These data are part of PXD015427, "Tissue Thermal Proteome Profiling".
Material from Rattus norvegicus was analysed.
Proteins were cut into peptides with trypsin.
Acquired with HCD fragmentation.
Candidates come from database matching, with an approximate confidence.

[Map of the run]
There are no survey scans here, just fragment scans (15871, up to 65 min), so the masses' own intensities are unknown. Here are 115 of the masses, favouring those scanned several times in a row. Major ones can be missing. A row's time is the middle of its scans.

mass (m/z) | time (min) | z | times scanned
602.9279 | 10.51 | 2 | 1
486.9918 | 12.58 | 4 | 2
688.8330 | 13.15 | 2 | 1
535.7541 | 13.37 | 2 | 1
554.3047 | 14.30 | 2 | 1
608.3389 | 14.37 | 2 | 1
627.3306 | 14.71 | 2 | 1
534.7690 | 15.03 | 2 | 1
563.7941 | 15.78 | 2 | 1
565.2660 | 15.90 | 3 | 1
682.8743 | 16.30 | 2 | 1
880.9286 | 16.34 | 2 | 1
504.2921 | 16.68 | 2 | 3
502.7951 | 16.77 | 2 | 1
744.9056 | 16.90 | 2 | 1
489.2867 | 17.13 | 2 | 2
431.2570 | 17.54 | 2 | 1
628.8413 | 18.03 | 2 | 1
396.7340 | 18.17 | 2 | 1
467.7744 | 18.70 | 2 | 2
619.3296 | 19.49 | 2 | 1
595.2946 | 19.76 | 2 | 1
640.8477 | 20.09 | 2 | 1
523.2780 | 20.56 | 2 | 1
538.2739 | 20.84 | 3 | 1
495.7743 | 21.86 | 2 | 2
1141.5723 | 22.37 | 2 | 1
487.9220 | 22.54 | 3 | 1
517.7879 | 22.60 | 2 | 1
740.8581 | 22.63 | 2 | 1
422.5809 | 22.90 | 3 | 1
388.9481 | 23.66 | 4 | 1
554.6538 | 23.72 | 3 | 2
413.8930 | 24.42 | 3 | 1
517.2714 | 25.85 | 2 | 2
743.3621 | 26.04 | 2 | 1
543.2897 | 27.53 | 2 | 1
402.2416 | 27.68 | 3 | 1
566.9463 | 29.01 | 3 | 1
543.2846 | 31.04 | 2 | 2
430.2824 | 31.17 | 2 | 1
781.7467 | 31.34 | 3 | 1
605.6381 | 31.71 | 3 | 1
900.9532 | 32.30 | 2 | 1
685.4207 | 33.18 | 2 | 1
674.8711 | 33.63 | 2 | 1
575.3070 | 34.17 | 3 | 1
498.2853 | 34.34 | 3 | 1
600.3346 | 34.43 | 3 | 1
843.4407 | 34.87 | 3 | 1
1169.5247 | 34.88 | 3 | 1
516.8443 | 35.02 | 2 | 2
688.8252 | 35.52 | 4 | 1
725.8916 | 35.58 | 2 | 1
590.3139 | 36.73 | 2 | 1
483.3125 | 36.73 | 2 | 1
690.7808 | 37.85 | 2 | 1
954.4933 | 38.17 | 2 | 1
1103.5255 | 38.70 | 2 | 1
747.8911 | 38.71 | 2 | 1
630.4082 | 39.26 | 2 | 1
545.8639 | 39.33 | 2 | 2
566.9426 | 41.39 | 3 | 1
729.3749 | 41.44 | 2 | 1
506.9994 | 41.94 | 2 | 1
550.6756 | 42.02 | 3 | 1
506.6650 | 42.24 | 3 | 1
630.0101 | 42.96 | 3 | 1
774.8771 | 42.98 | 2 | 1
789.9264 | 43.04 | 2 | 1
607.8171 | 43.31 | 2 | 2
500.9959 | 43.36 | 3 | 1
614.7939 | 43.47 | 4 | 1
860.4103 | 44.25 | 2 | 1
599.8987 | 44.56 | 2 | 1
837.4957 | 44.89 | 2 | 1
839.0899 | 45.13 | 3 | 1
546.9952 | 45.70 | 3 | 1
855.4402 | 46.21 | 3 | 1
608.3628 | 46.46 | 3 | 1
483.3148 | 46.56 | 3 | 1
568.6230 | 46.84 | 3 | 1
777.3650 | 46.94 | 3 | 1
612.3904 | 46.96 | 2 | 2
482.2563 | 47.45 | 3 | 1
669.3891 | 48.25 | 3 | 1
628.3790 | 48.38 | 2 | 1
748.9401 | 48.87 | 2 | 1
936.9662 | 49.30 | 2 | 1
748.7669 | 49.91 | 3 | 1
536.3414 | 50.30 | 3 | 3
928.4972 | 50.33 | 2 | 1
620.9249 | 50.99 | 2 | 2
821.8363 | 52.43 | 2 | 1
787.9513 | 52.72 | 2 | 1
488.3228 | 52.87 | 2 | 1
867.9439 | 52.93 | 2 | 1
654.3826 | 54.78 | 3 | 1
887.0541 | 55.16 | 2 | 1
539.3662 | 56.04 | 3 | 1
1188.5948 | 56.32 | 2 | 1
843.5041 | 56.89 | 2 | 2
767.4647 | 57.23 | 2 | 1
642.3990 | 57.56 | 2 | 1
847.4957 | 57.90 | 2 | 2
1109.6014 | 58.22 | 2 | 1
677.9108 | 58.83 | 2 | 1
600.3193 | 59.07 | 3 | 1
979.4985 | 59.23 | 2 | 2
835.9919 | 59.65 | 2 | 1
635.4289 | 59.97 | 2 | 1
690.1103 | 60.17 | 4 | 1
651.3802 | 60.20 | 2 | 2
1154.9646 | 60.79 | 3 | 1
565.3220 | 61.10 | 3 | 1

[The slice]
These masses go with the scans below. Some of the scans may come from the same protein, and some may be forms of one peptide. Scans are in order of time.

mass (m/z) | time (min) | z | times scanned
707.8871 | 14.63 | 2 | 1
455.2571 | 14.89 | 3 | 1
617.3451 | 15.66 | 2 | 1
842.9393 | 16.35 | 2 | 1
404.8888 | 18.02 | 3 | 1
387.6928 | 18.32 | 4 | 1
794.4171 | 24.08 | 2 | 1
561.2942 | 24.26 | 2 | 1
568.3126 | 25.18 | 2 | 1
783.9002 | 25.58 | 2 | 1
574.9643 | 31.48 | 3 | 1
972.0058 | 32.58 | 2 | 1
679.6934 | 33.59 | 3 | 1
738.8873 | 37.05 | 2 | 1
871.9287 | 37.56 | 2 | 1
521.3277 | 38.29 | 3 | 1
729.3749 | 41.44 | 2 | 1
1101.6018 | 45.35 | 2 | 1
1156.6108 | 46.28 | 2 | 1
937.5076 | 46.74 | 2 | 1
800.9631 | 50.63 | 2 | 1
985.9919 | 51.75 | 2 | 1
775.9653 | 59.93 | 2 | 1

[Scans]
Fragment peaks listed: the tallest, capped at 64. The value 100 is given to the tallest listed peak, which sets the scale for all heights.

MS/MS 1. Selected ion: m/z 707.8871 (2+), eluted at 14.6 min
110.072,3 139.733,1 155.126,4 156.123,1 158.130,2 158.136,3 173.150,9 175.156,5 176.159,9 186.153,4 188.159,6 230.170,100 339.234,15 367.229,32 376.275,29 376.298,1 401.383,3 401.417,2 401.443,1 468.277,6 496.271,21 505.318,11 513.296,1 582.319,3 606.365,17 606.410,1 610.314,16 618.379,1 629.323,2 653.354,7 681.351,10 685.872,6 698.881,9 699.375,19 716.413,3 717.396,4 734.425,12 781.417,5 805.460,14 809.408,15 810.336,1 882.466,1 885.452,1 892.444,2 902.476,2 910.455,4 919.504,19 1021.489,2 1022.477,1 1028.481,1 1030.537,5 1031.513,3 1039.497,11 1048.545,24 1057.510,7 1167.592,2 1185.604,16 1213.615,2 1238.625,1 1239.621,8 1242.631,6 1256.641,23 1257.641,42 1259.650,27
Assigned peaks:
mz,ion
376.275,y1+ +K[TMT6plex]
505.318,y2+ +E
606.365,y3+ +T
734.425,y4+ +Q
805.460,y5+ +A
919.504,y6+ +N
1048.545,y7+ +E
367.229,b1+ +[TMT6plex]-H
496.271,b2+ +E
610.314,b3+ +N
681.351,b4+ +A
809.408,b5+ +Q
910.455,b6+ +T
1039.497,b7+ +E
716.413,y4-H2O+
717.396,y4-NH3+
902.476,y6-NH3+
1030.537,y7-H2O+
1031.513,y7-NH3+
892.444,b6-H2O+
1021.489,b7-H2O+
1022.477,b7-NH3+
339.234,a1+
468.277,a2+
582.319,a3+
653.354,a4+
781.417,a5+
882.466,a6+
698.881,precursor-H2O++
699.375,precursor-NH3++
110.072,immonium H
230.170,whole tag
Possible peptides: {"[TMT6plex]-HENAQTEK[TMT6plex]": "99%"}

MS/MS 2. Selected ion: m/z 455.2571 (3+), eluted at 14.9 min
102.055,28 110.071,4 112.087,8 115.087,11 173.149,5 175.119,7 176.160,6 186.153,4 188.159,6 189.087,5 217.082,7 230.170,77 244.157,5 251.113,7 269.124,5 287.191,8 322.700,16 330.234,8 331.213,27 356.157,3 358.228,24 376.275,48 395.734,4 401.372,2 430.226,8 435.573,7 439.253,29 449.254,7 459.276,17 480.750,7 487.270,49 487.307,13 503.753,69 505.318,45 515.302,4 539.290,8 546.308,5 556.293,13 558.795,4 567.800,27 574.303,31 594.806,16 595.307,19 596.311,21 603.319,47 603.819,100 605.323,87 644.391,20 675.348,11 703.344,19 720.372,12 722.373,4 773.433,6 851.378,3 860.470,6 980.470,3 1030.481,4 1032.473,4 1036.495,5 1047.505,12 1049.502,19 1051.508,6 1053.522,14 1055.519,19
Assigned peaks:
mz,ion
376.275,y1+ +K[TMT6plex]
505.318,y2+ +E
331.213,y3++ +R
395.734,y4++ +E
439.253,y5++ +S
539.290,y7++ +AE
287.191,b1+ +[TMT6plex]-G
358.228,b2+ +A
487.270,b3+ +E
574.303,b4+ +S
703.344,b5+ +E
430.226,b6++ +R
487.307,y2-H2O+
244.157,y2-H2O++
644.391,y3-NH3+
322.700,y3-NH3++
773.433,y4-NH3+
860.470,y5-NH3+
556.293,b4-H2O+
330.234,a2+
459.276,a3+
546.308,a4+
675.348,a5+
449.254,precursor-H2O+++
102.055,immonium E
112.087,immonium R-NH3
230.170,whole tag
Possible peptides: {"[TMT6plex]-GAESEREK[TMT6plex]": "99%"}

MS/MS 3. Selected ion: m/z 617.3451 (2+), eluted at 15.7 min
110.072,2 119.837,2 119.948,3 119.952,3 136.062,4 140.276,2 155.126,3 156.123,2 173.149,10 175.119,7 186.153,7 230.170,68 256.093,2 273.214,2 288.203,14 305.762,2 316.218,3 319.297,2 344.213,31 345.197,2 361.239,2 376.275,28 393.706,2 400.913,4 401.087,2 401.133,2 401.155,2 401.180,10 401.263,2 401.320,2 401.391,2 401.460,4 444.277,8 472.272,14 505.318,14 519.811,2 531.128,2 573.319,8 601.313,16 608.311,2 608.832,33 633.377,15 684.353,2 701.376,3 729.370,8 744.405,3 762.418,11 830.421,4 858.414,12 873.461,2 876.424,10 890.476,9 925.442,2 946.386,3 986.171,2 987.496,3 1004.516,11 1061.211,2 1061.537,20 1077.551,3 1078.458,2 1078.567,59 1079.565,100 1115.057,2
Assigned peaks:
mz,ion
376.275,y1+ +K[TMT6plex]
505.318,y2+ +E
633.377,y4+ +GA
890.476,y7+ +AAD
344.213,b1+ +[TMT6plex]-N
601.313,b4+ +AAD
729.370,b6+ +GA
858.414,b7+ +E
316.218,a1+
573.319,a4+
701.376,a6+
830.421,a7+
608.832,precursor-NH3++
230.170,whole tag
Possible peptides: {"[TMT6plex]-NAADGAEK[TMT6plex]": "45%"}

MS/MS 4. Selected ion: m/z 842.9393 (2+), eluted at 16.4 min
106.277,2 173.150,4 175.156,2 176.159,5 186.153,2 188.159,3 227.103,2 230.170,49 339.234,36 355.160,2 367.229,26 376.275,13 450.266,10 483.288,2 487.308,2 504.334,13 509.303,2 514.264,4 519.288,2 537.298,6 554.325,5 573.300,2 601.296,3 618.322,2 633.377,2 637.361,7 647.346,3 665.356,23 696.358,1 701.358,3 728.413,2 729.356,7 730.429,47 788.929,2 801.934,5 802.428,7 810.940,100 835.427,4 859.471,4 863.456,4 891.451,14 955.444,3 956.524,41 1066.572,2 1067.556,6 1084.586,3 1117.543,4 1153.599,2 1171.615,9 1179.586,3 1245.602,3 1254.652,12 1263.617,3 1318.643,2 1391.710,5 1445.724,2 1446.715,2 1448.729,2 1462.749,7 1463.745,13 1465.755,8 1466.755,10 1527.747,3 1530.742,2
Assigned peaks:
mz,ion
376.275,y1+ +K[TMT6plex]
504.334,y2+ +Q
633.377,y3+ +E
730.429,y4+ +P
859.471,y5+ +E
956.524,y6+ +P
1084.586,y7+ +Q
1171.615,y8+ +S
1318.643,y9+ +M[Oxidation]
367.229,b1+ +[TMT6plex]-H
514.264,b2+ +M[Oxidation]
601.296,b3+ +S
729.356,b4+ +Q
955.444,b6+ +PE
487.308,y2-NH3+
1066.572,y7-H2O+
1067.556,y7-NH3+
1153.599,y8-H2O+
1254.652,y9-CH4SO+
450.266,b2-CH4SO+
537.298,b3-CH4SO+
665.356,b4-CH4SO+
891.451,b6-CH4SO+
1117.543,b8-CH4SO+
1245.602,b9-CH4SO+
339.234,a1+
573.300,a3+
701.358,a4+
810.940,precursor-CH4SO++
355.160,internal QPE
230.170,whole tag
Possible peptides: {"[TMT6plex]-HM[Oxidation]SQPEPEQK[TMT6plex]": "99%"}

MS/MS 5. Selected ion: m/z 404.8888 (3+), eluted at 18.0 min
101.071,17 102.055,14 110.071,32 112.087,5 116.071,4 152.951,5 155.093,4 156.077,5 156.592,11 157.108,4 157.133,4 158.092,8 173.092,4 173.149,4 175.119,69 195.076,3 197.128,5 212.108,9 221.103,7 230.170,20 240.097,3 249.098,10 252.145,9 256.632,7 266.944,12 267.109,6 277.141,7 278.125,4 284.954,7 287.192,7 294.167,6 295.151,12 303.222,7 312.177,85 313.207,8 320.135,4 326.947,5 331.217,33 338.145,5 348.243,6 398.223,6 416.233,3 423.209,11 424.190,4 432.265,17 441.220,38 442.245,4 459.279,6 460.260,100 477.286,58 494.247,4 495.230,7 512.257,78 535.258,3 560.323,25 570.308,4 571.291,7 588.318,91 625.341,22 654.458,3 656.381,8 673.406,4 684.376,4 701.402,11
Assigned peaks:
mz,ion
175.119,y1+ +R
312.177,y2+ +H
156.592,y2++
441.220,y3+ +E
512.257,y4+ +A
256.632,y4++
625.341,y5+ +L
331.217,b1+ +[TMT6plex]-T
460.260,b2+ +E
588.318,b3+ +Q
701.402,b4+ +L
157.108,y1-H2O+
158.092,y1-NH3+
294.167,y2-H2O+
295.151,y2-NH3+
423.209,y3-H2O+
424.190,y3-NH3+
212.108,y3-H2O++
494.247,y4-H2O+
495.230,y4-NH3+
442.245,b2-H2O+
570.308,b3-H2O+
571.291,b3-NH3+
684.376,b4-NH3+
303.222,a1+
432.265,a2+
560.323,a3+
673.406,a4+
249.098,internal EH-H2O
267.109,internal EH
320.135,internal AEH-H2O
338.145,internal AEH
101.071,immonium Q
102.055,immonium E
110.071,immonium H
112.087,immonium R-NH3
230.170,whole tag
Possible peptides: {"[TMT6plex]-TEQLAEHR": "99%"}

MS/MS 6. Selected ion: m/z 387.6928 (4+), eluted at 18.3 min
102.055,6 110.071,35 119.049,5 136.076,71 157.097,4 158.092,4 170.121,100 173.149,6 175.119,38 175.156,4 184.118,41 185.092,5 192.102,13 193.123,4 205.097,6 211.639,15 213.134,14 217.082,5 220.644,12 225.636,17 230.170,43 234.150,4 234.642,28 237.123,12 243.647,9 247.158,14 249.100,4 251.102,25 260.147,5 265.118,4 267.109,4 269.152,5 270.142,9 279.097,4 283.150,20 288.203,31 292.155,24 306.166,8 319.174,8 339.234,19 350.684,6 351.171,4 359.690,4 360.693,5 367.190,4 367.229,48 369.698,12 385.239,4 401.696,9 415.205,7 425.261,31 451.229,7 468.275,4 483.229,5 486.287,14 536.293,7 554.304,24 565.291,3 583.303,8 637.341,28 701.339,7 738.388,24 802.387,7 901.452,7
Assigned peaks:
mz,ion
175.119,y1+ +R
288.203,y2+ +I
425.261,y3+ +H
213.134,y3++
554.304,y4+ +E
701.339,y5+ +M[Oxidation]
351.171,y5++
802.387,y6+ +T
401.696,y6++
483.229,y7++ +Y
367.229,b1+ +[TMT6plex]-H
184.118,b1++
468.275,b2+ +T
234.642,b2++
583.303,b3+ +N[Deamidated]
292.155,b3++
158.092,y1-NH3+
536.293,y4-H2O+
637.341,y5-CH4SO+
319.174,y5-CH4SO++
738.388,y6-CH4SO+
369.698,y6-CH4SO++
901.452,y7-CH4SO+
451.229,y7-CH4SO++
225.636,b2-H2O++
565.291,b3-H2O+
283.150,b3-H2O++
415.205,b5-H2O++
339.234,a1+
217.082,internal TN[Deamidated]
237.123,internal YT-CO
249.100,internal EH-H2O
251.102,internal N[Deamidated]Y-CO
265.118,internal YT
267.109,internal EH
279.097,internal N[Deamidated]Y
102.055,immonium E
110.071,immonium H
136.076,immonium Y
230.170,whole tag
Possible peptides: {"[TMT6plex]-HTN[Deamidated]YTM[Oxidation]EHIR": "50%", "[TMT6plex]-HTN[Deamidated]YTM[Oxidation]EHLR": "50%"}
Leucine and isoleucine cannot be told apart here.

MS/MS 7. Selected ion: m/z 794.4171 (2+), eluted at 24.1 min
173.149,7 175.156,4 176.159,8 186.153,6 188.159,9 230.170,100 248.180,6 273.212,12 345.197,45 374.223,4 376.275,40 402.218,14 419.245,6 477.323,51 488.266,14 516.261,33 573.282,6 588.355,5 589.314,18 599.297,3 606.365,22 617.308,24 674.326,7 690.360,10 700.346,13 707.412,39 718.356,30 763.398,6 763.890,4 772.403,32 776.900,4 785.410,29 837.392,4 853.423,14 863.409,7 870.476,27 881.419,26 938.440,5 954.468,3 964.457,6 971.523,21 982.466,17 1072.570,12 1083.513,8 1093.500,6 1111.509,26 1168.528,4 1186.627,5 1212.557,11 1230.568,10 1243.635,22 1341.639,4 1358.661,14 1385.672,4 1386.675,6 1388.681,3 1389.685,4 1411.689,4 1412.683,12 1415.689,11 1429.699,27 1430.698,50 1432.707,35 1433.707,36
Assigned peaks:
mz,ion
376.275,y1+ +K[TMT6plex]
477.323,y2+ +T
606.365,y3+ +E
707.412,y4+ +T
870.476,y5+ +Y
971.523,y6+ +T
1072.570,y7+ +T
1243.635,y9+ +GN
345.197,b1+ +[TMT6plex]-D
402.218,b2+ +G
516.261,b3+ +N
617.308,b4+ +T
718.356,b5+ +T
881.419,b6+ +Y
982.466,b7+ +T
1111.509,b8+ +E
1212.557,b9+ +T
588.355,y3-H2O+
599.297,b4-H2O+
700.346,b5-H2O+
863.409,b6-H2O+
964.457,b7-H2O+
1093.500,b8-H2O+
374.223,a2+
488.266,a3+
589.314,a4+
690.360,a5+
853.423,a6+
954.468,a7+
1083.513,a8+
785.410,precursor-H2O++
230.170,whole tag
Possible peptides: {"[TMT6plex]-DGNTTYTETK[TMT6plex]": "99%"}

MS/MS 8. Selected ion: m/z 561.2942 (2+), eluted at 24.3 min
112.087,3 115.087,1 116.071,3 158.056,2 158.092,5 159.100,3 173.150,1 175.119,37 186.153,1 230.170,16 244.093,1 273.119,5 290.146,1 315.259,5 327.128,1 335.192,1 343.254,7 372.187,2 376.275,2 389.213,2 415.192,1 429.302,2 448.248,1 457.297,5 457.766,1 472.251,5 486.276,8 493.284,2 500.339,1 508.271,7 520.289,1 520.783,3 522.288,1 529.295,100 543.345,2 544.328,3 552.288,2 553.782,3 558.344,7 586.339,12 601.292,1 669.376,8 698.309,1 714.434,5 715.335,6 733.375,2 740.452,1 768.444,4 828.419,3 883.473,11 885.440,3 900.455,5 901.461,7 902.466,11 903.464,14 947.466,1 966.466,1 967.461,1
Assigned peaks:
mz,ion
175.119,y1+ +R
290.146,y2+ +D
389.213,y3+ +V
343.254,b1+ +[TMT6plex]-I
457.297,b2+ +N
586.339,b3+ +E
733.375,b4+ +M[Oxidation]
947.466,b6+ +VD
158.092,y1-NH3+
273.119,y2-NH3+
372.187,y3-NH3+
472.251,y4-CH4SO+
601.292,y5-CH4SO+
715.335,y6-CH4SO+
669.376,b4-CH4SO+
768.444,b5-CH4SO+
883.473,b6-CH4SO+
315.259,a1+
429.302,a2+
558.344,a3+
529.295,precursor-CH4SO++
552.288,precursor-H2O++
112.087,immonium R-NH3
230.170,whole tag
Possible peptides: {"[TMT6plex]-INEM[Oxidation]VDR": "99%"}

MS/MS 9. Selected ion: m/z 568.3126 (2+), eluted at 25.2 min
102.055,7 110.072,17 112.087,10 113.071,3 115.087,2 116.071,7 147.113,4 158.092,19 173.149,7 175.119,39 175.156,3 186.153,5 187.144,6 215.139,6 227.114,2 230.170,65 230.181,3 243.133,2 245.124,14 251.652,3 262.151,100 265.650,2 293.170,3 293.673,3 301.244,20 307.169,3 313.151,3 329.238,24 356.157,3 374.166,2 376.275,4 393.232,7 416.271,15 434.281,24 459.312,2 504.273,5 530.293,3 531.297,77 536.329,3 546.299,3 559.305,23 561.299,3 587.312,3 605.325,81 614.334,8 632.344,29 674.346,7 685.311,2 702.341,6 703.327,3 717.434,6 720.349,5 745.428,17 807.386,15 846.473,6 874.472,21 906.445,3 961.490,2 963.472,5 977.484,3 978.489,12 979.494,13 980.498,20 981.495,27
Assigned peaks:
mz,ion
175.119,y1+ +R
262.151,y2+ +S
504.273,y4+ +LE
605.325,y5+ +T
720.349,y6+ +N[Deamidated]
807.386,y7+ +S
329.238,b1+ +[TMT6plex]-V
416.271,b2+ +S
531.297,b3+ +N[Deamidated]
632.344,b4+ +T
745.428,b5+ +L
874.472,b6+ +E
158.092,y1-NH3+
245.124,y2-NH3+
374.166,y3-NH3+
587.312,y5-H2O+
702.341,y6-H2O+
703.327,y6-NH3+
614.334,b4-H2O+
301.244,a1+
717.434,a5+
846.473,a6+
559.305,precursor-H2O++
187.144,internal TL-CO
215.139,internal TL
243.133,internal LE
102.055,immonium E
112.087,immonium R-NH3
230.170,whole tag
Possible peptides: {"[TMT6plex]-VSN[Deamidated]TLESR": "99%"}

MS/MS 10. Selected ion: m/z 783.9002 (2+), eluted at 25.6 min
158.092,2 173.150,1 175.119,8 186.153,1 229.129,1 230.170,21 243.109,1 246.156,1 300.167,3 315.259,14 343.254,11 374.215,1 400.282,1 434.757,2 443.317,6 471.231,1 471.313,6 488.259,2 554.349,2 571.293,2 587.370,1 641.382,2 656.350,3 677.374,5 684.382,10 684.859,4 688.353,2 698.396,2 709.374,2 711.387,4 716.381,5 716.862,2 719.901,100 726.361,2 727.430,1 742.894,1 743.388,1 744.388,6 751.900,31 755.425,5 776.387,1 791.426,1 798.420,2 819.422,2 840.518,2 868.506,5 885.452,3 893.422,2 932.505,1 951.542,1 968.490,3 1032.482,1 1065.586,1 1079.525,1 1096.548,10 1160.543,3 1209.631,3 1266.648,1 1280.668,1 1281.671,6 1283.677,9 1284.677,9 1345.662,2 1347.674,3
Assigned peaks:
mz,ion
175.119,y1+ +R
246.156,y2+ +A
374.215,y3+ +Q
488.259,y4+ +N
343.254,b1+ +[TMT6plex]-I
471.313,b2+ +Q
819.422,b5+ +M[Oxidation]SN
932.505,b6+ +L
158.092,y1-NH3+
229.129,y2-NH3+
471.231,y4-NH3+
571.293,y5-CH4SO+
684.382,y6-CH4SO+
798.420,y7-CH4SO+
885.452,y8-CH4SO+
1032.482,y9-CH4SO+
1160.543,y10-CH4SO+
554.349,b3-CH4SO+
641.382,b4-CH4SO+
688.353,b4-NH3+
755.425,b5-CH4SO+
868.506,b6-CH4SO+
315.259,a1+
443.317,a2+
791.426,a5+
751.900,precursor-CH4SO++
230.170,whole tag
Possible peptides: {"[TMT6plex]-IQM[Oxidation]SNLM[Oxidation]NQAR": "99%"}

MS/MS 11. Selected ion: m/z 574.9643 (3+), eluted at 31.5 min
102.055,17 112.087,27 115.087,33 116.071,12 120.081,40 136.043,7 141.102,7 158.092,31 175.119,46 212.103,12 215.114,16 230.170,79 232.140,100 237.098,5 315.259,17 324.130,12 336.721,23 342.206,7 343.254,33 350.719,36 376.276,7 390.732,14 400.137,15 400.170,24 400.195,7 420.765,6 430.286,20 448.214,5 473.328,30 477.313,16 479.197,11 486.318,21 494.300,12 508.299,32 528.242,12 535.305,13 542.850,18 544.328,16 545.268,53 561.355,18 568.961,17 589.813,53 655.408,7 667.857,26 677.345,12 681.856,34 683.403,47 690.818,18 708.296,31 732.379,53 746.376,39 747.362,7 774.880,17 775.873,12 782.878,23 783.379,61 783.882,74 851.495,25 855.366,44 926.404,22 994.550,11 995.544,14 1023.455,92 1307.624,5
Assigned peaks:
mz,ion
175.119,y1+ +R
232.140,y2+ +G
448.214,y4+ +SE
545.268,y5+ +P
708.296,y6+ +M[Dioxidation]
855.366,y7+ +F
926.404,y8+ +A
1023.455,y9+ +P
690.818,y12++ +SNR
343.254,b1+ +[TMT6plex]-L
430.286,b2+ +S
544.328,b3+ +N
350.719,b4++ +R
508.299,b7++ +PAF
589.813,b8++ +M[Dioxidation]
681.856,b10++ +PS
746.376,b11++ +E
774.880,b12++ +G
158.092,y1-NH3+
215.114,y2-NH3+
528.242,y5-NH3+
683.403,b4-NH3+
342.206,b4-NH3++
390.732,b5-NH3++
851.495,b6-NH3+
315.259,a1+
568.961,precursor-H2O+++
479.197,internal PAFM[Dioxidation]
102.055,immonium E
112.087,immonium R-NH3
120.081,immonium F
230.170,whole tag
Possible peptides: {"[TMT6plex]-LSNRPAFM[Dioxidation]PSEGR": "90%"}

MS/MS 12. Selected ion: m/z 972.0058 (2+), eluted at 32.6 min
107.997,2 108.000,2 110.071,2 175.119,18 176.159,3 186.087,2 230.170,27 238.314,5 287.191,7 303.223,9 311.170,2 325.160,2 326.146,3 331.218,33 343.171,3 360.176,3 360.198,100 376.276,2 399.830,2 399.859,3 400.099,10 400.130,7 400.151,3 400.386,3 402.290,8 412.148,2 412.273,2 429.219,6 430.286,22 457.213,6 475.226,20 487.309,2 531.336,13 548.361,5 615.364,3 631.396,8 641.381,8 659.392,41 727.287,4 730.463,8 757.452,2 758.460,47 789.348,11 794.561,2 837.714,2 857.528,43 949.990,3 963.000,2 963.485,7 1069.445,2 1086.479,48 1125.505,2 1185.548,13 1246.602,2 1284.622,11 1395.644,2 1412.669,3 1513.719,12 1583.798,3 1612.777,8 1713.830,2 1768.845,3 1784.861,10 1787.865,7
Assigned peaks:
mz,ion
175.119,y1+ +R
360.198,y3+ +GQ
475.226,y4+ +N[Deamidated]
789.348,y7+ +GQE
1086.479,y10+ +PAE
1185.548,y11+ +V
1284.622,y12+ +V
1412.669,y13+ +Q
1513.719,y14+ +T
1612.777,y15+ +V
331.218,b1+ +[TMT6plex]-T
430.286,b2+ +V
531.336,b3+ +T
659.392,b4+ +Q
758.460,b5+ +V
857.528,b6+ +V
1583.798,b13+
343.171,y3-NH3+
457.213,y4-H2O+
1069.445,y10-NH3+
1395.644,y13-NH3+
412.273,b2-H2O+
641.381,b4-H2O+
303.223,a1+
402.290,a2+
631.396,a4+
730.463,a5+
963.000,precursor-H2O++
963.485,precursor-NH3++
186.087,internal GQ
230.170,whole tag
Possible peptides: {"[TMT6plex]-TVTQVVPAEGQEN[Deamidated]GQR": "99%"}

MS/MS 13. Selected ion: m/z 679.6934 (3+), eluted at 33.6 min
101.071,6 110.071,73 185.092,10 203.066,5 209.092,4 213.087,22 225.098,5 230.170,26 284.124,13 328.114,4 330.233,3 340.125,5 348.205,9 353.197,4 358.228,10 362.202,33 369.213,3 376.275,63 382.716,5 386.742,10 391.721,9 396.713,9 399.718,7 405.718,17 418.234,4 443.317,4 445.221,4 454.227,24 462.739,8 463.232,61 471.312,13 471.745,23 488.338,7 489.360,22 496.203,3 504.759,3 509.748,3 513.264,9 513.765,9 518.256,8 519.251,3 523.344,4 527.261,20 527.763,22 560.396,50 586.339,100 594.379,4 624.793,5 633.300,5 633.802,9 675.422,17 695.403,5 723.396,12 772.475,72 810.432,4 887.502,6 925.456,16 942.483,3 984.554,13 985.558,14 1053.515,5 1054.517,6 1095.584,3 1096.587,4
Assigned peaks:
mz,ion
376.275,y1+ +K[TMT6plex]
489.360,y2+ +I
560.396,y3+ +A
675.422,y4+ +D
772.475,y5+ +P
386.742,y5++
887.502,y6+ +D
984.554,y7+ +P
358.228,b2+ +[TMT6plex]-GA
471.312,b3+ +L
586.339,b4+ +D
723.396,b5+ +H
362.202,b5++
810.432,b6+ +S
405.718,b6++
925.456,b7+ +D
463.232,b7++
1053.515,b8+ +Q
527.261,b8++
633.300,b10++ +PD
1095.584,y8-NH3+
353.197,b5-H2O++
396.713,b6-H2O++
454.227,b7-H2O++
518.256,b8-H2O++
624.793,b10-NH3++
330.233,a2+
443.317,a3+
695.403,a5+
185.092,internal PD-CO
203.066,internal SD
213.087,internal PD
225.098,internal HS
284.124,internal PDA
328.114,internal DPD
340.125,internal DHS
496.203,internal PDPDA
101.071,immonium Q
110.071,immonium H
230.170,whole tag
527.763,b8++ isotope
985.558,y7+ isotope
1054.517,b8+ isotope
Possible peptides: {"[TMT6plex]-GALDHSDQPDPDAIK[TMT6plex]": "99%"}

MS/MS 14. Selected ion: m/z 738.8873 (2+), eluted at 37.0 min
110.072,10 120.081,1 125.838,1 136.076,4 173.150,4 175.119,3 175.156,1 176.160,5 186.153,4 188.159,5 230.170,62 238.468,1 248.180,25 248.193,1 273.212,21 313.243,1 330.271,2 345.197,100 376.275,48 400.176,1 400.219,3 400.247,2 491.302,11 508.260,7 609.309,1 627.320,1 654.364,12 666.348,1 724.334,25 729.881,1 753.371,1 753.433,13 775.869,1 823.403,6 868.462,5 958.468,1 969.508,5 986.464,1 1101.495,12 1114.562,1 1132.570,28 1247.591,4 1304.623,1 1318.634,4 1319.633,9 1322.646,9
Assigned peaks:
mz,ion
376.275,y1+ +K[TMT6plex]
491.302,y2+ +D
654.364,y3+ +Y
753.433,y4+ +V
868.462,y5+ +D
969.508,y6+ +T
1132.570,y7+ +Y
345.197,b1+ +[TMT6plex]-N[Deamidated]
508.260,b2+ +Y
609.309,b3+ +T
724.334,b4+ +D
823.403,b5+ +V
986.464,b6+ +Y
1101.495,b7+ +D
1114.562,y7-H2O+
958.468,a6+
729.881,precursor-H2O++
136.076,immonium Y
230.170,whole tag
Possible peptides: {"[TMT6plex]-N[Deamidated]YTDVYDK[TMT6plex]": "99%"}

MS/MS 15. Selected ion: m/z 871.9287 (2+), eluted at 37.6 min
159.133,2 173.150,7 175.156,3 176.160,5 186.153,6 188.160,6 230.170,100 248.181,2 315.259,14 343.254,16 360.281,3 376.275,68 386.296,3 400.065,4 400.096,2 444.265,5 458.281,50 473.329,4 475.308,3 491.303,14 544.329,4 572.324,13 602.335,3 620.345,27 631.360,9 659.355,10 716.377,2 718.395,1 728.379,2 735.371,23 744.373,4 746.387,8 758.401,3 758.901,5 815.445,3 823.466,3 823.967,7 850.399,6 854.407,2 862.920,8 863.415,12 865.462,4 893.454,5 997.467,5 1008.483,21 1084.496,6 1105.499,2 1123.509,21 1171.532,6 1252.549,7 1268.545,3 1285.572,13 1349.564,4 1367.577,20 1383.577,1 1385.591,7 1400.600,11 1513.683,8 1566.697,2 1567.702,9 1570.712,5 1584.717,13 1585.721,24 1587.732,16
Assigned peaks:
mz,ion
376.275,y1+ +K[TMT6plex]
491.303,y2+ +D
620.345,y3+ +E
735.371,y4+ +D
850.399,y5+ +D
997.467,y6+ +F
1084.496,y7+ +S
1171.532,y8+ +S
1285.572,y9+ +N
1400.600,y10+ +D
343.254,b1+ +[TMT6plex]-L
458.281,b2+ +D
572.324,b3+ +N
659.355,b4+ +S
746.387,b5+ +S
893.454,b6+ +F
1008.483,b7+ +D
1123.509,b8+ +D
1252.549,b9+ +E
1367.577,b10+ +D
602.335,y3-H2O+
1268.545,y9-NH3+
1383.577,y10-NH3+
728.379,b5-H2O+
1105.499,b8-H2O+
1349.564,b10-H2O+
315.259,a1+
544.329,a3+
631.360,a4+
718.395,a5+
865.462,a6+
862.920,precursor-H2O++
863.415,precursor-NH3++
230.170,whole tag
Possible peptides: {"[TMT6plex]-LDNSSFDDEDK[TMT6plex]": "99%"}

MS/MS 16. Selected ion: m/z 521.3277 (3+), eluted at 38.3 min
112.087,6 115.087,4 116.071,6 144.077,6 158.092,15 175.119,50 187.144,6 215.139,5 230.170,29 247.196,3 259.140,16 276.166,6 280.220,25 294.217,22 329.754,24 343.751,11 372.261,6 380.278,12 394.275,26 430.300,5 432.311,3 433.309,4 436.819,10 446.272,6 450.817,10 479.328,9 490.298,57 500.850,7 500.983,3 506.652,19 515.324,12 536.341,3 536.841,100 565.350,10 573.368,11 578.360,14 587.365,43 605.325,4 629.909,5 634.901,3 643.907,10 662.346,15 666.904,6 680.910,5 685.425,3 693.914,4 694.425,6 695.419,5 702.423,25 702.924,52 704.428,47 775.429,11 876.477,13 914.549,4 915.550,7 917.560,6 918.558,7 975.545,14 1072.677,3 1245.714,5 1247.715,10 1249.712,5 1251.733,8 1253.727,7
Assigned peaks:
mz,ion
175.119,y1+ +R
276.166,y2+ +T
490.298,y4+ +TL
605.325,y5+ +D
662.346,y6+ +G
775.429,y7+ +L
876.477,y8+ +T
975.545,y9+ +V
294.217,b1++ +[TMT6plex]-K[TMT6plex]
343.751,b2++ +V
394.275,b3++ +T
450.817,b4++ +L
479.328,b5++ +G
1072.677,b6+ +D
536.841,b6++
587.365,b7++ +T
643.907,b8++ +L
694.425,b9++ +T
158.092,y1-NH3+
259.140,y2-NH3+
578.360,b7-H2O++
634.901,b8-H2O++
685.425,b9-H2O++
515.324,precursor-H2O+++
187.144,internal TL-CO
215.139,internal TL
112.087,immonium R-NH3
230.170,whole tag
Possible peptides: {"[TMT6plex]-K[TMT6plex]VTLGDTLTR": "99%"}

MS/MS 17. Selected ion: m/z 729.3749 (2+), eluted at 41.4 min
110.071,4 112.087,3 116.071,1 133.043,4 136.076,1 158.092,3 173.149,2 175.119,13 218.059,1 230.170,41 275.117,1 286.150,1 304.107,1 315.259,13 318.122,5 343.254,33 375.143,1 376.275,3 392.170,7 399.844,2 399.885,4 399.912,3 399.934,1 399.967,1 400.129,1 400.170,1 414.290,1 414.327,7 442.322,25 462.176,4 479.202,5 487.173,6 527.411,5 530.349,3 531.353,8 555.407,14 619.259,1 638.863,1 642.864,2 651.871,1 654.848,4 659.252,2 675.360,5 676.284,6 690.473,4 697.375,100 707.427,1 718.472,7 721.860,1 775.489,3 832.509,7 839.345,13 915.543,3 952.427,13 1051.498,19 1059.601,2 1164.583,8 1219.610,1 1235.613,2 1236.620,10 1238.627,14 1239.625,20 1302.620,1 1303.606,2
Assigned peaks:
mz,ion
175.119,y1+ +R
392.170,y3+ +GC[Carbamidomethyl]
479.202,y4+ +S
343.254,b1+ +[TMT6plex]-L
442.322,b2+ +V
555.407,b3+ +I
718.472,b4+ +Y
775.489,b5+ +G
832.509,b6+ +G
158.092,y1-NH3+
318.122,y2-NH3+
375.143,y3-NH3+
462.176,y4-NH3+
619.259,y6-CH4SO+
676.284,y7-CH4SO+
839.345,y8-CH4SO+
952.427,y9-CH4SO+
1051.498,y10-CH4SO+
915.543,b7-CH4SO+
1059.601,b9-CH4SO+
315.259,a1+
414.327,a2+
527.411,a3+
690.473,a4+
697.375,precursor-CH4SO++
112.087,immonium R-NH3
133.043,immonium C(cam)
136.076,immonium Y
230.170,whole tag
Possible peptides: {"[TMT6plex]-LVIYGGM[Oxidation]SGC[Carbamidomethyl]R": "99%"}

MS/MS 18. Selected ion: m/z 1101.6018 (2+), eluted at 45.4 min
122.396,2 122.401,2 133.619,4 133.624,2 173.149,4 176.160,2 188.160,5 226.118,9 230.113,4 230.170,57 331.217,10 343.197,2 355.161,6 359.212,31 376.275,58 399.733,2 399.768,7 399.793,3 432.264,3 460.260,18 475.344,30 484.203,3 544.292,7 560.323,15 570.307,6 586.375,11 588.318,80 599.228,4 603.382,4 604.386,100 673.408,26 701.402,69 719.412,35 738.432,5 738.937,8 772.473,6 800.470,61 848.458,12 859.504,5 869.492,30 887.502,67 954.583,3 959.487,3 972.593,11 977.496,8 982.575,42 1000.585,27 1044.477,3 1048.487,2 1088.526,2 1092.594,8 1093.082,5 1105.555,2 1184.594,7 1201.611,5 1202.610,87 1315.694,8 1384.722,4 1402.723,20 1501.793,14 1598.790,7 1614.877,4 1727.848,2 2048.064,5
Assigned peaks:
mz,ion
376.275,y1+ +K[TMT6plex]
475.344,y2+ +V
604.386,y3+ +E
719.412,y4+ +N[Deamidated]
848.458,y5+ +E
977.496,y6+ +E
1105.555,y7+ +Q
1202.610,y8+ +P
1315.694,y9+ +L
1402.723,y10+ +S
1501.793,y11+ +V
1614.877,y12+ +I
359.212,b1+ +[TMT6plex]-E
460.260,b2+ +T
588.318,b3+ +Q
701.402,b4+ +I
800.470,b5+ +V
887.502,b6+ +S
1000.585,b7+ +L
1727.848,b13+
586.375,y3-H2O+
959.487,y6-H2O+
1088.526,y7-NH3+
1184.594,y8-H2O+
1384.722,y10-H2O+
570.307,b3-H2O+
869.492,b6-H2O+
982.575,b7-H2O+
331.217,a1+
432.264,a2+
560.323,a3+
673.408,a4+
772.473,a5+
859.504,a6+
972.593,a7+
1092.594,precursor-H2O++
1093.082,precursor-NH3++
226.118,internal PQ
230.113,internal TQ
343.197,internal TQI
355.161,internal PQE
484.203,internal PQEE
599.228,internal PQEEN[Deamidated]
230.170,whole tag
Possible peptides: {"[TMT6plex]-ETQIVSLPQEEN[Deamidated]EVK[TMT6plex]": "99%"}

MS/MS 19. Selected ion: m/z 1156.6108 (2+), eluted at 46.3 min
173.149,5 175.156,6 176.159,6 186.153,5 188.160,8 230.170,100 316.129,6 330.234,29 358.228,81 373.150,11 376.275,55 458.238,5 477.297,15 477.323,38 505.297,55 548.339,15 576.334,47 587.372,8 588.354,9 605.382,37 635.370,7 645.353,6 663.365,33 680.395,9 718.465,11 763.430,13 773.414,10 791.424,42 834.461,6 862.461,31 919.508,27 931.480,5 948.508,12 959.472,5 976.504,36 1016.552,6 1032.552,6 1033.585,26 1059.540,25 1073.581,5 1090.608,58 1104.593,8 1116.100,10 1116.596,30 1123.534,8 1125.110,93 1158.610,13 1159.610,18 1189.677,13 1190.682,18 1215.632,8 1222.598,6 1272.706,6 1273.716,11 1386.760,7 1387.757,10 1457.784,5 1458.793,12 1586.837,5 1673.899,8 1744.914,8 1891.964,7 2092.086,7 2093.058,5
Assigned peaks:
mz,ion
376.275,y1+ +K[TMT6plex]
477.323,y2+ +T
605.382,y3+ +Q
718.465,y4+ +I
1033.585,y6+ +PW[Dioxidation]
1090.608,y7+ +G
1189.677,y8+ +V
358.228,b1+ +[TMT6plex]-Q
505.297,b2+ +F
576.334,b3+ +A
663.365,b4+ +S
791.424,b5+ +Q
862.461,b6+ +A
976.504,b7+ +N
1123.534,b8+ +M[Oxidation]
1222.598,b9+ +V
587.372,y3-H2O+
588.354,y3-NH3+
919.508,y5-NH3+
1016.552,y6-NH3+
1073.581,y7-NH3+
1272.706,y9-CH4SO+
1386.760,y10-CH4SO+
1457.784,y11-CH4SO+
645.353,b4-H2O+
773.414,b5-H2O+
959.472,b7-NH3+
1059.540,b8-CH4SO+
1158.610,b9-CH4SO+
1215.632,b10-CH4SO+
330.234,a1+
477.297,a2+
548.339,a3+
635.370,a4+
763.430,a5+
834.461,a6+
948.508,a7+
316.129,internal PW[Dioxidation]
373.150,internal GPW[Dioxidation]
230.170,whole tag
1159.610,b9-CH4SO+ isotope
1190.682,y8+ isotope
1387.757,y10-CH4SO+ isotope
Possible peptides: {"[TMT6plex]-QFASQANM[Oxidation]VGPW[Dioxidation]IQTK[TMT6plex]": "90%"}

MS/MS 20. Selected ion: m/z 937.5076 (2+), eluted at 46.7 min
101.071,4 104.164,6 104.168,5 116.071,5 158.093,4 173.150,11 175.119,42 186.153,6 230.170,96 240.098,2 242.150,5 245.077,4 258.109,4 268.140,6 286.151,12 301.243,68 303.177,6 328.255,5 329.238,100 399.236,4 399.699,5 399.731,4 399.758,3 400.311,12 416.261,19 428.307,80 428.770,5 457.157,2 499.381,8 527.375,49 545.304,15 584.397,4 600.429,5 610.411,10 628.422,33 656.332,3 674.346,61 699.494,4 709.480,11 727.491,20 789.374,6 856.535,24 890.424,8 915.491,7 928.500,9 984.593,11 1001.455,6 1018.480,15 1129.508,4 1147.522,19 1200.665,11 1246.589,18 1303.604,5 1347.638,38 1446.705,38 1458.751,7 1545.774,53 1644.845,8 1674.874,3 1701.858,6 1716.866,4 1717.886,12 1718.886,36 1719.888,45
Assigned peaks:
mz,ion
175.119,y1+ +R
303.177,y2+ +Q
416.261,y3+ +L
545.304,y4+ +E
674.346,y5+ +E
789.374,y6+ +D
890.424,y7+ +T
1018.480,y8+ +Q
1147.522,y9+ +E
1246.589,y10+ +V
1347.638,y11+ +T
1446.705,y12+ +V
1545.774,y13+ +V
329.238,b1+ +[TMT6plex]-V
428.307,b2+ +V
527.375,b3+ +V
628.422,b4+ +T
727.491,b5+ +V
856.535,b6+ +E
984.593,b7+ +Q
1200.665,b9+ +TD
1458.751,b11+ +EE
158.093,y1-NH3+
286.151,y2-NH3+
399.236,y3-NH3+
656.332,y5-H2O+
1001.455,y8-NH3+
1129.508,y9-H2O+
610.411,b4-H2O+
709.480,b5-H2O+
301.243,a1+
400.311,a2+
499.381,a3+
600.429,a4+
699.494,a5+
928.500,precursor-H2O++
240.098,internal EQ-H2O
242.150,internal LQ
245.077,internal DE
258.109,internal EQ
101.071,immonium Q
230.170,whole tag
Possible peptides: {"[TMT6plex]-VVVTVEQTDEELQR": "99%"}

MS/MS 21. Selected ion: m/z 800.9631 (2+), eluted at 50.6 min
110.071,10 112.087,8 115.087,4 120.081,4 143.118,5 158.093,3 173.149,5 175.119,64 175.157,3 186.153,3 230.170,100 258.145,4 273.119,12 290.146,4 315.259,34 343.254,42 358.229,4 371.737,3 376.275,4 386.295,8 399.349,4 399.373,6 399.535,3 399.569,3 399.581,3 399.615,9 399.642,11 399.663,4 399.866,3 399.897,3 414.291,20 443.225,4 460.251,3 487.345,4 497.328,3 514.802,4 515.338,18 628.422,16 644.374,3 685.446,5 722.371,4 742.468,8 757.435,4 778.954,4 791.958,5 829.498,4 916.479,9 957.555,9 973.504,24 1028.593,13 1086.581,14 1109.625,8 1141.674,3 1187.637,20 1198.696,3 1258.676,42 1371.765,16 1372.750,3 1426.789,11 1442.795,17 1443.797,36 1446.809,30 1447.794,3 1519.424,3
Assigned peaks:
mz,ion
175.119,y1+ +R
290.146,y2+ +D
460.251,y4+ +GL
644.374,y6+ +AL
916.479,y9+ +GSQ
973.504,y10+ +G
1086.581,y11+ +L
1187.637,y12+ +T
1258.676,y13+ +A
343.254,b1+ +[TMT6plex]-L
414.291,b2+ +A
515.338,b3+ +T
628.422,b4+ +L
685.446,b5+ +G
742.468,b6+ +G
829.498,b7+ +S
957.555,b8+ +Q
1028.593,b9+ +A
1141.674,b10+ +L
1198.696,b11+ +G
158.093,y1-NH3+
273.119,y2-NH3+
443.225,y4-NH3+
497.328,b3-H2O+
315.259,a1+
386.295,a2+
487.345,a3+
791.958,precursor-H2O++
112.087,immonium R-NH3
230.170,whole tag
Possible peptides: {"[TMT6plex]-LATLGGSQALGLDR": "99%"}

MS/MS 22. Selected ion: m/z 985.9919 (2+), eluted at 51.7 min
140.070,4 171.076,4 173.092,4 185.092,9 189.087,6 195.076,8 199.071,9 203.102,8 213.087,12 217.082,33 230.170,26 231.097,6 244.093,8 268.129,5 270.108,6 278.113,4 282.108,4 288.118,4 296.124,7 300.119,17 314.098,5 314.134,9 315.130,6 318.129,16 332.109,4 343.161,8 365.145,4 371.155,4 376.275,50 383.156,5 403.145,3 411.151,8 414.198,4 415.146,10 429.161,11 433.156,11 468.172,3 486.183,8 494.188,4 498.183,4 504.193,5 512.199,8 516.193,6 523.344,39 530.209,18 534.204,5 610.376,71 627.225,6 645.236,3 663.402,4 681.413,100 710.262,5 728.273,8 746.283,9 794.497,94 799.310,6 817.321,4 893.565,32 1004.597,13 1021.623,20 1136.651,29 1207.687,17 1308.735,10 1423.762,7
Assigned peaks:
mz,ion
376.275,y1+ +K[TMT6plex]
523.344,y2+ +F
610.376,y3+ +S
681.413,y4+ +A
794.497,y5+ +I
893.565,y6+ +V
1021.623,y7+ +Q
1136.651,y8+ +D
1207.687,y9+ +A
1308.735,y10+ +T
1423.762,y11+ +D
231.097,b2+ +ET
663.402,y4-H2O+
1004.597,y7-NH3+
213.087,b2-H2O+
314.134,b3-H2O+
429.161,b4-H2O+
530.209,b5-H2O+
645.236,b6-H2O+
746.283,b7-H2O+
817.321,b8-H2O+
203.102,a2+
173.092,internal TA
189.087,internal TD-CO
199.071,internal TD-H2O
217.082,internal TD
244.093,internal DQ
270.108,internal DTA-H2O
288.118,internal DTA
300.119,internal TTD-H2O
314.098,internal DTD-H2O
315.130,internal ADQ
318.129,internal TTD
332.109,internal DTD
343.161,internal DQV
403.145,internal DTAD
414.198,internal ADQV
433.156,internal TDTD
230.170,whole tag
Possible peptides: {"ETTDTDTADQVIASFK[TMT6plex]": "99%"}

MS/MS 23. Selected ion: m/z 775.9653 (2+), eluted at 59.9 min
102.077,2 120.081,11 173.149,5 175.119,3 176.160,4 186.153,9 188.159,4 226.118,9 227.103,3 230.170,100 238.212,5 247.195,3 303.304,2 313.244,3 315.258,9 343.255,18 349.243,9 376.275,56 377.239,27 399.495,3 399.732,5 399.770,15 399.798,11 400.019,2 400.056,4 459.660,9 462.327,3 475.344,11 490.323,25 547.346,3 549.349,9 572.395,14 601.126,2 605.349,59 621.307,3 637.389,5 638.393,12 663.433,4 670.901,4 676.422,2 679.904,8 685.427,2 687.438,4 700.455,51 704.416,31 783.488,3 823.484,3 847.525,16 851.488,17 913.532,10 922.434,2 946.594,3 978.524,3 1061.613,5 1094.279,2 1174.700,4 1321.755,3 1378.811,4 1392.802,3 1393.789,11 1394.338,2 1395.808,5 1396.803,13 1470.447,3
Assigned peaks:
mz,ion
376.275,y1+ +K[TMT6plex]
475.344,y2+ +V
700.455,y4+ +PQ
847.525,y5+ +F
946.594,y6+ +V
1061.613,y7+ +D
1174.700,y8+ +I
377.239,b1+ +[TMT6plex]-F
490.323,b2+ +I
605.349,b3+ +D
704.416,b4+ +V
851.488,b5+ +F
349.243,a1+
462.327,a2+
676.422,a4+
226.118,internal PQ
120.081,immonium F
230.170,whole tag
Possible peptides: {"[TMT6plex]-FIDVFPQVK[TMT6plex]": "90%"}

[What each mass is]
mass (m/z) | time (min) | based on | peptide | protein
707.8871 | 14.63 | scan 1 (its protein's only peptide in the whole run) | [TMT6plex]-HENAQTEK[TMT6plex] | Rhd (rests on one peptide)
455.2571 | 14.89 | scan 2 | [TMT6plex]-GAESEREK[TMT6plex] | Acin1
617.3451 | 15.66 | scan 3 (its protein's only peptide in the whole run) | [TMT6plex]-NAADGAEK[TMT6plex] (only a guess) | Zfp217, if the peptide is right (rests on one peptide)
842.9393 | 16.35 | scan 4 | [TMT6plex]-HM[Oxidation]SQPEPEQK[TMT6plex] | Acin1
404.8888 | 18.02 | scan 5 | [TMT6plex]-TEQLAEHR | Setx
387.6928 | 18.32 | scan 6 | [TMT6plex]-HTN[Deamidated]YTM[Oxidation]EHIR (I or L uncertain) | Actn4 (or a close relative)
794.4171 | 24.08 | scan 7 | [TMT6plex]-DGNTTYTETK[TMT6plex] | Acin1
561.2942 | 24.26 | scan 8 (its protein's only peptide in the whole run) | [TMT6plex]-INEM[Oxidation]VDR | Nagk (rests on one peptide)
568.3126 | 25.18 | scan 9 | [TMT6plex]-VSN[Deamidated]TLESR | Atp6v1e1
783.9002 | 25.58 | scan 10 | [TMT6plex]-IQM[Oxidation]SNLM[Oxidation]NQAR | Atp6v1e1
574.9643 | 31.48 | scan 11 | [TMT6plex]-LSNRPAFM[Dioxidation]PSEGR | Actn4 (or a close relative)
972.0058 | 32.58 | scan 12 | [TMT6plex]-TVTQVVPAEGQEN[Deamidated]GQR | Acin1
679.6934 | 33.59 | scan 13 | [TMT6plex]-GALDHSDQPDPDAIK[TMT6plex] | Celf2
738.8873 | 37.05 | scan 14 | [TMT6plex]-N[Deamidated]YTDVYDK[TMT6plex] | Gda
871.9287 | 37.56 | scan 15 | [TMT6plex]-LDNSSFDDEDK[TMT6plex] | Setx
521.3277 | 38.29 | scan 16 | [TMT6plex]-K[TMT6plex]VTLGDTLTR | Acin1
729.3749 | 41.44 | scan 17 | [TMT6plex]-LVIYGGM[Oxidation]SGC[Carbamidomethyl]R | Hcfc1
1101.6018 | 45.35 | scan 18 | [TMT6plex]-ETQIVSLPQEEN[Deamidated]EVK[TMT6plex] | Acin1
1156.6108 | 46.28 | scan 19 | [TMT6plex]-QFASQANM[Oxidation]VGPW[Dioxidation]IQTK[TMT6plex] | Actn4
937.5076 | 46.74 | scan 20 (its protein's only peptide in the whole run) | [TMT6plex]-VVVTVEQTDEELQR | Sptlc1 (rests on one peptide)
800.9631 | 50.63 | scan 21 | [TMT6plex]-LATLGGSQALGLDR | Gda
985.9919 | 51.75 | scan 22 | ETTDTDTADQVIASFK[TMT6plex] | Actn4
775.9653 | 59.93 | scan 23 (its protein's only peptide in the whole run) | [TMT6plex]-FIDVFPQVK[TMT6plex] | Apol2 (rests on one peptide)

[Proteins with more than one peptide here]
- Scans 2, 4, 7, 12, 16 and 18: 6 peptides of Apoptotic chromatin condensation inducer in the nucleus (Acin1, E9PST5). These scans cover residues 362-376, 518-525, 664-673, 709-718, 921-936 and 970-979 of its 1339 residues.
- Scans 5 and 15: 2 peptides of Senataxin (Setx, A0A8I5ZYQ6). These scans cover residues 865-875 and 1173-1180 of its 2702 residues.
- Scans 6, 11, 19 and 22: 4 peptides of Alpha-actinin-4 (Actn4, Q9QXQ0). These scans cover residues 366-378, 653-668, 724-733 and 838-853 of its 911 residues. 2 of the peptides could also come from a close relative.
- Scans 9 and 10: 2 peptides of V-type proton ATPase subunit E 1 (Atp6v1e1, Q6PCU2). These scans cover residues 70-80 and 192-199 of its 226 residues.
- Scans 14 and 21: 2 peptides of Guanine deaminase (Gda, Q9WTT6). These scans cover residues 260-267 and 371-384 of its 454 residues.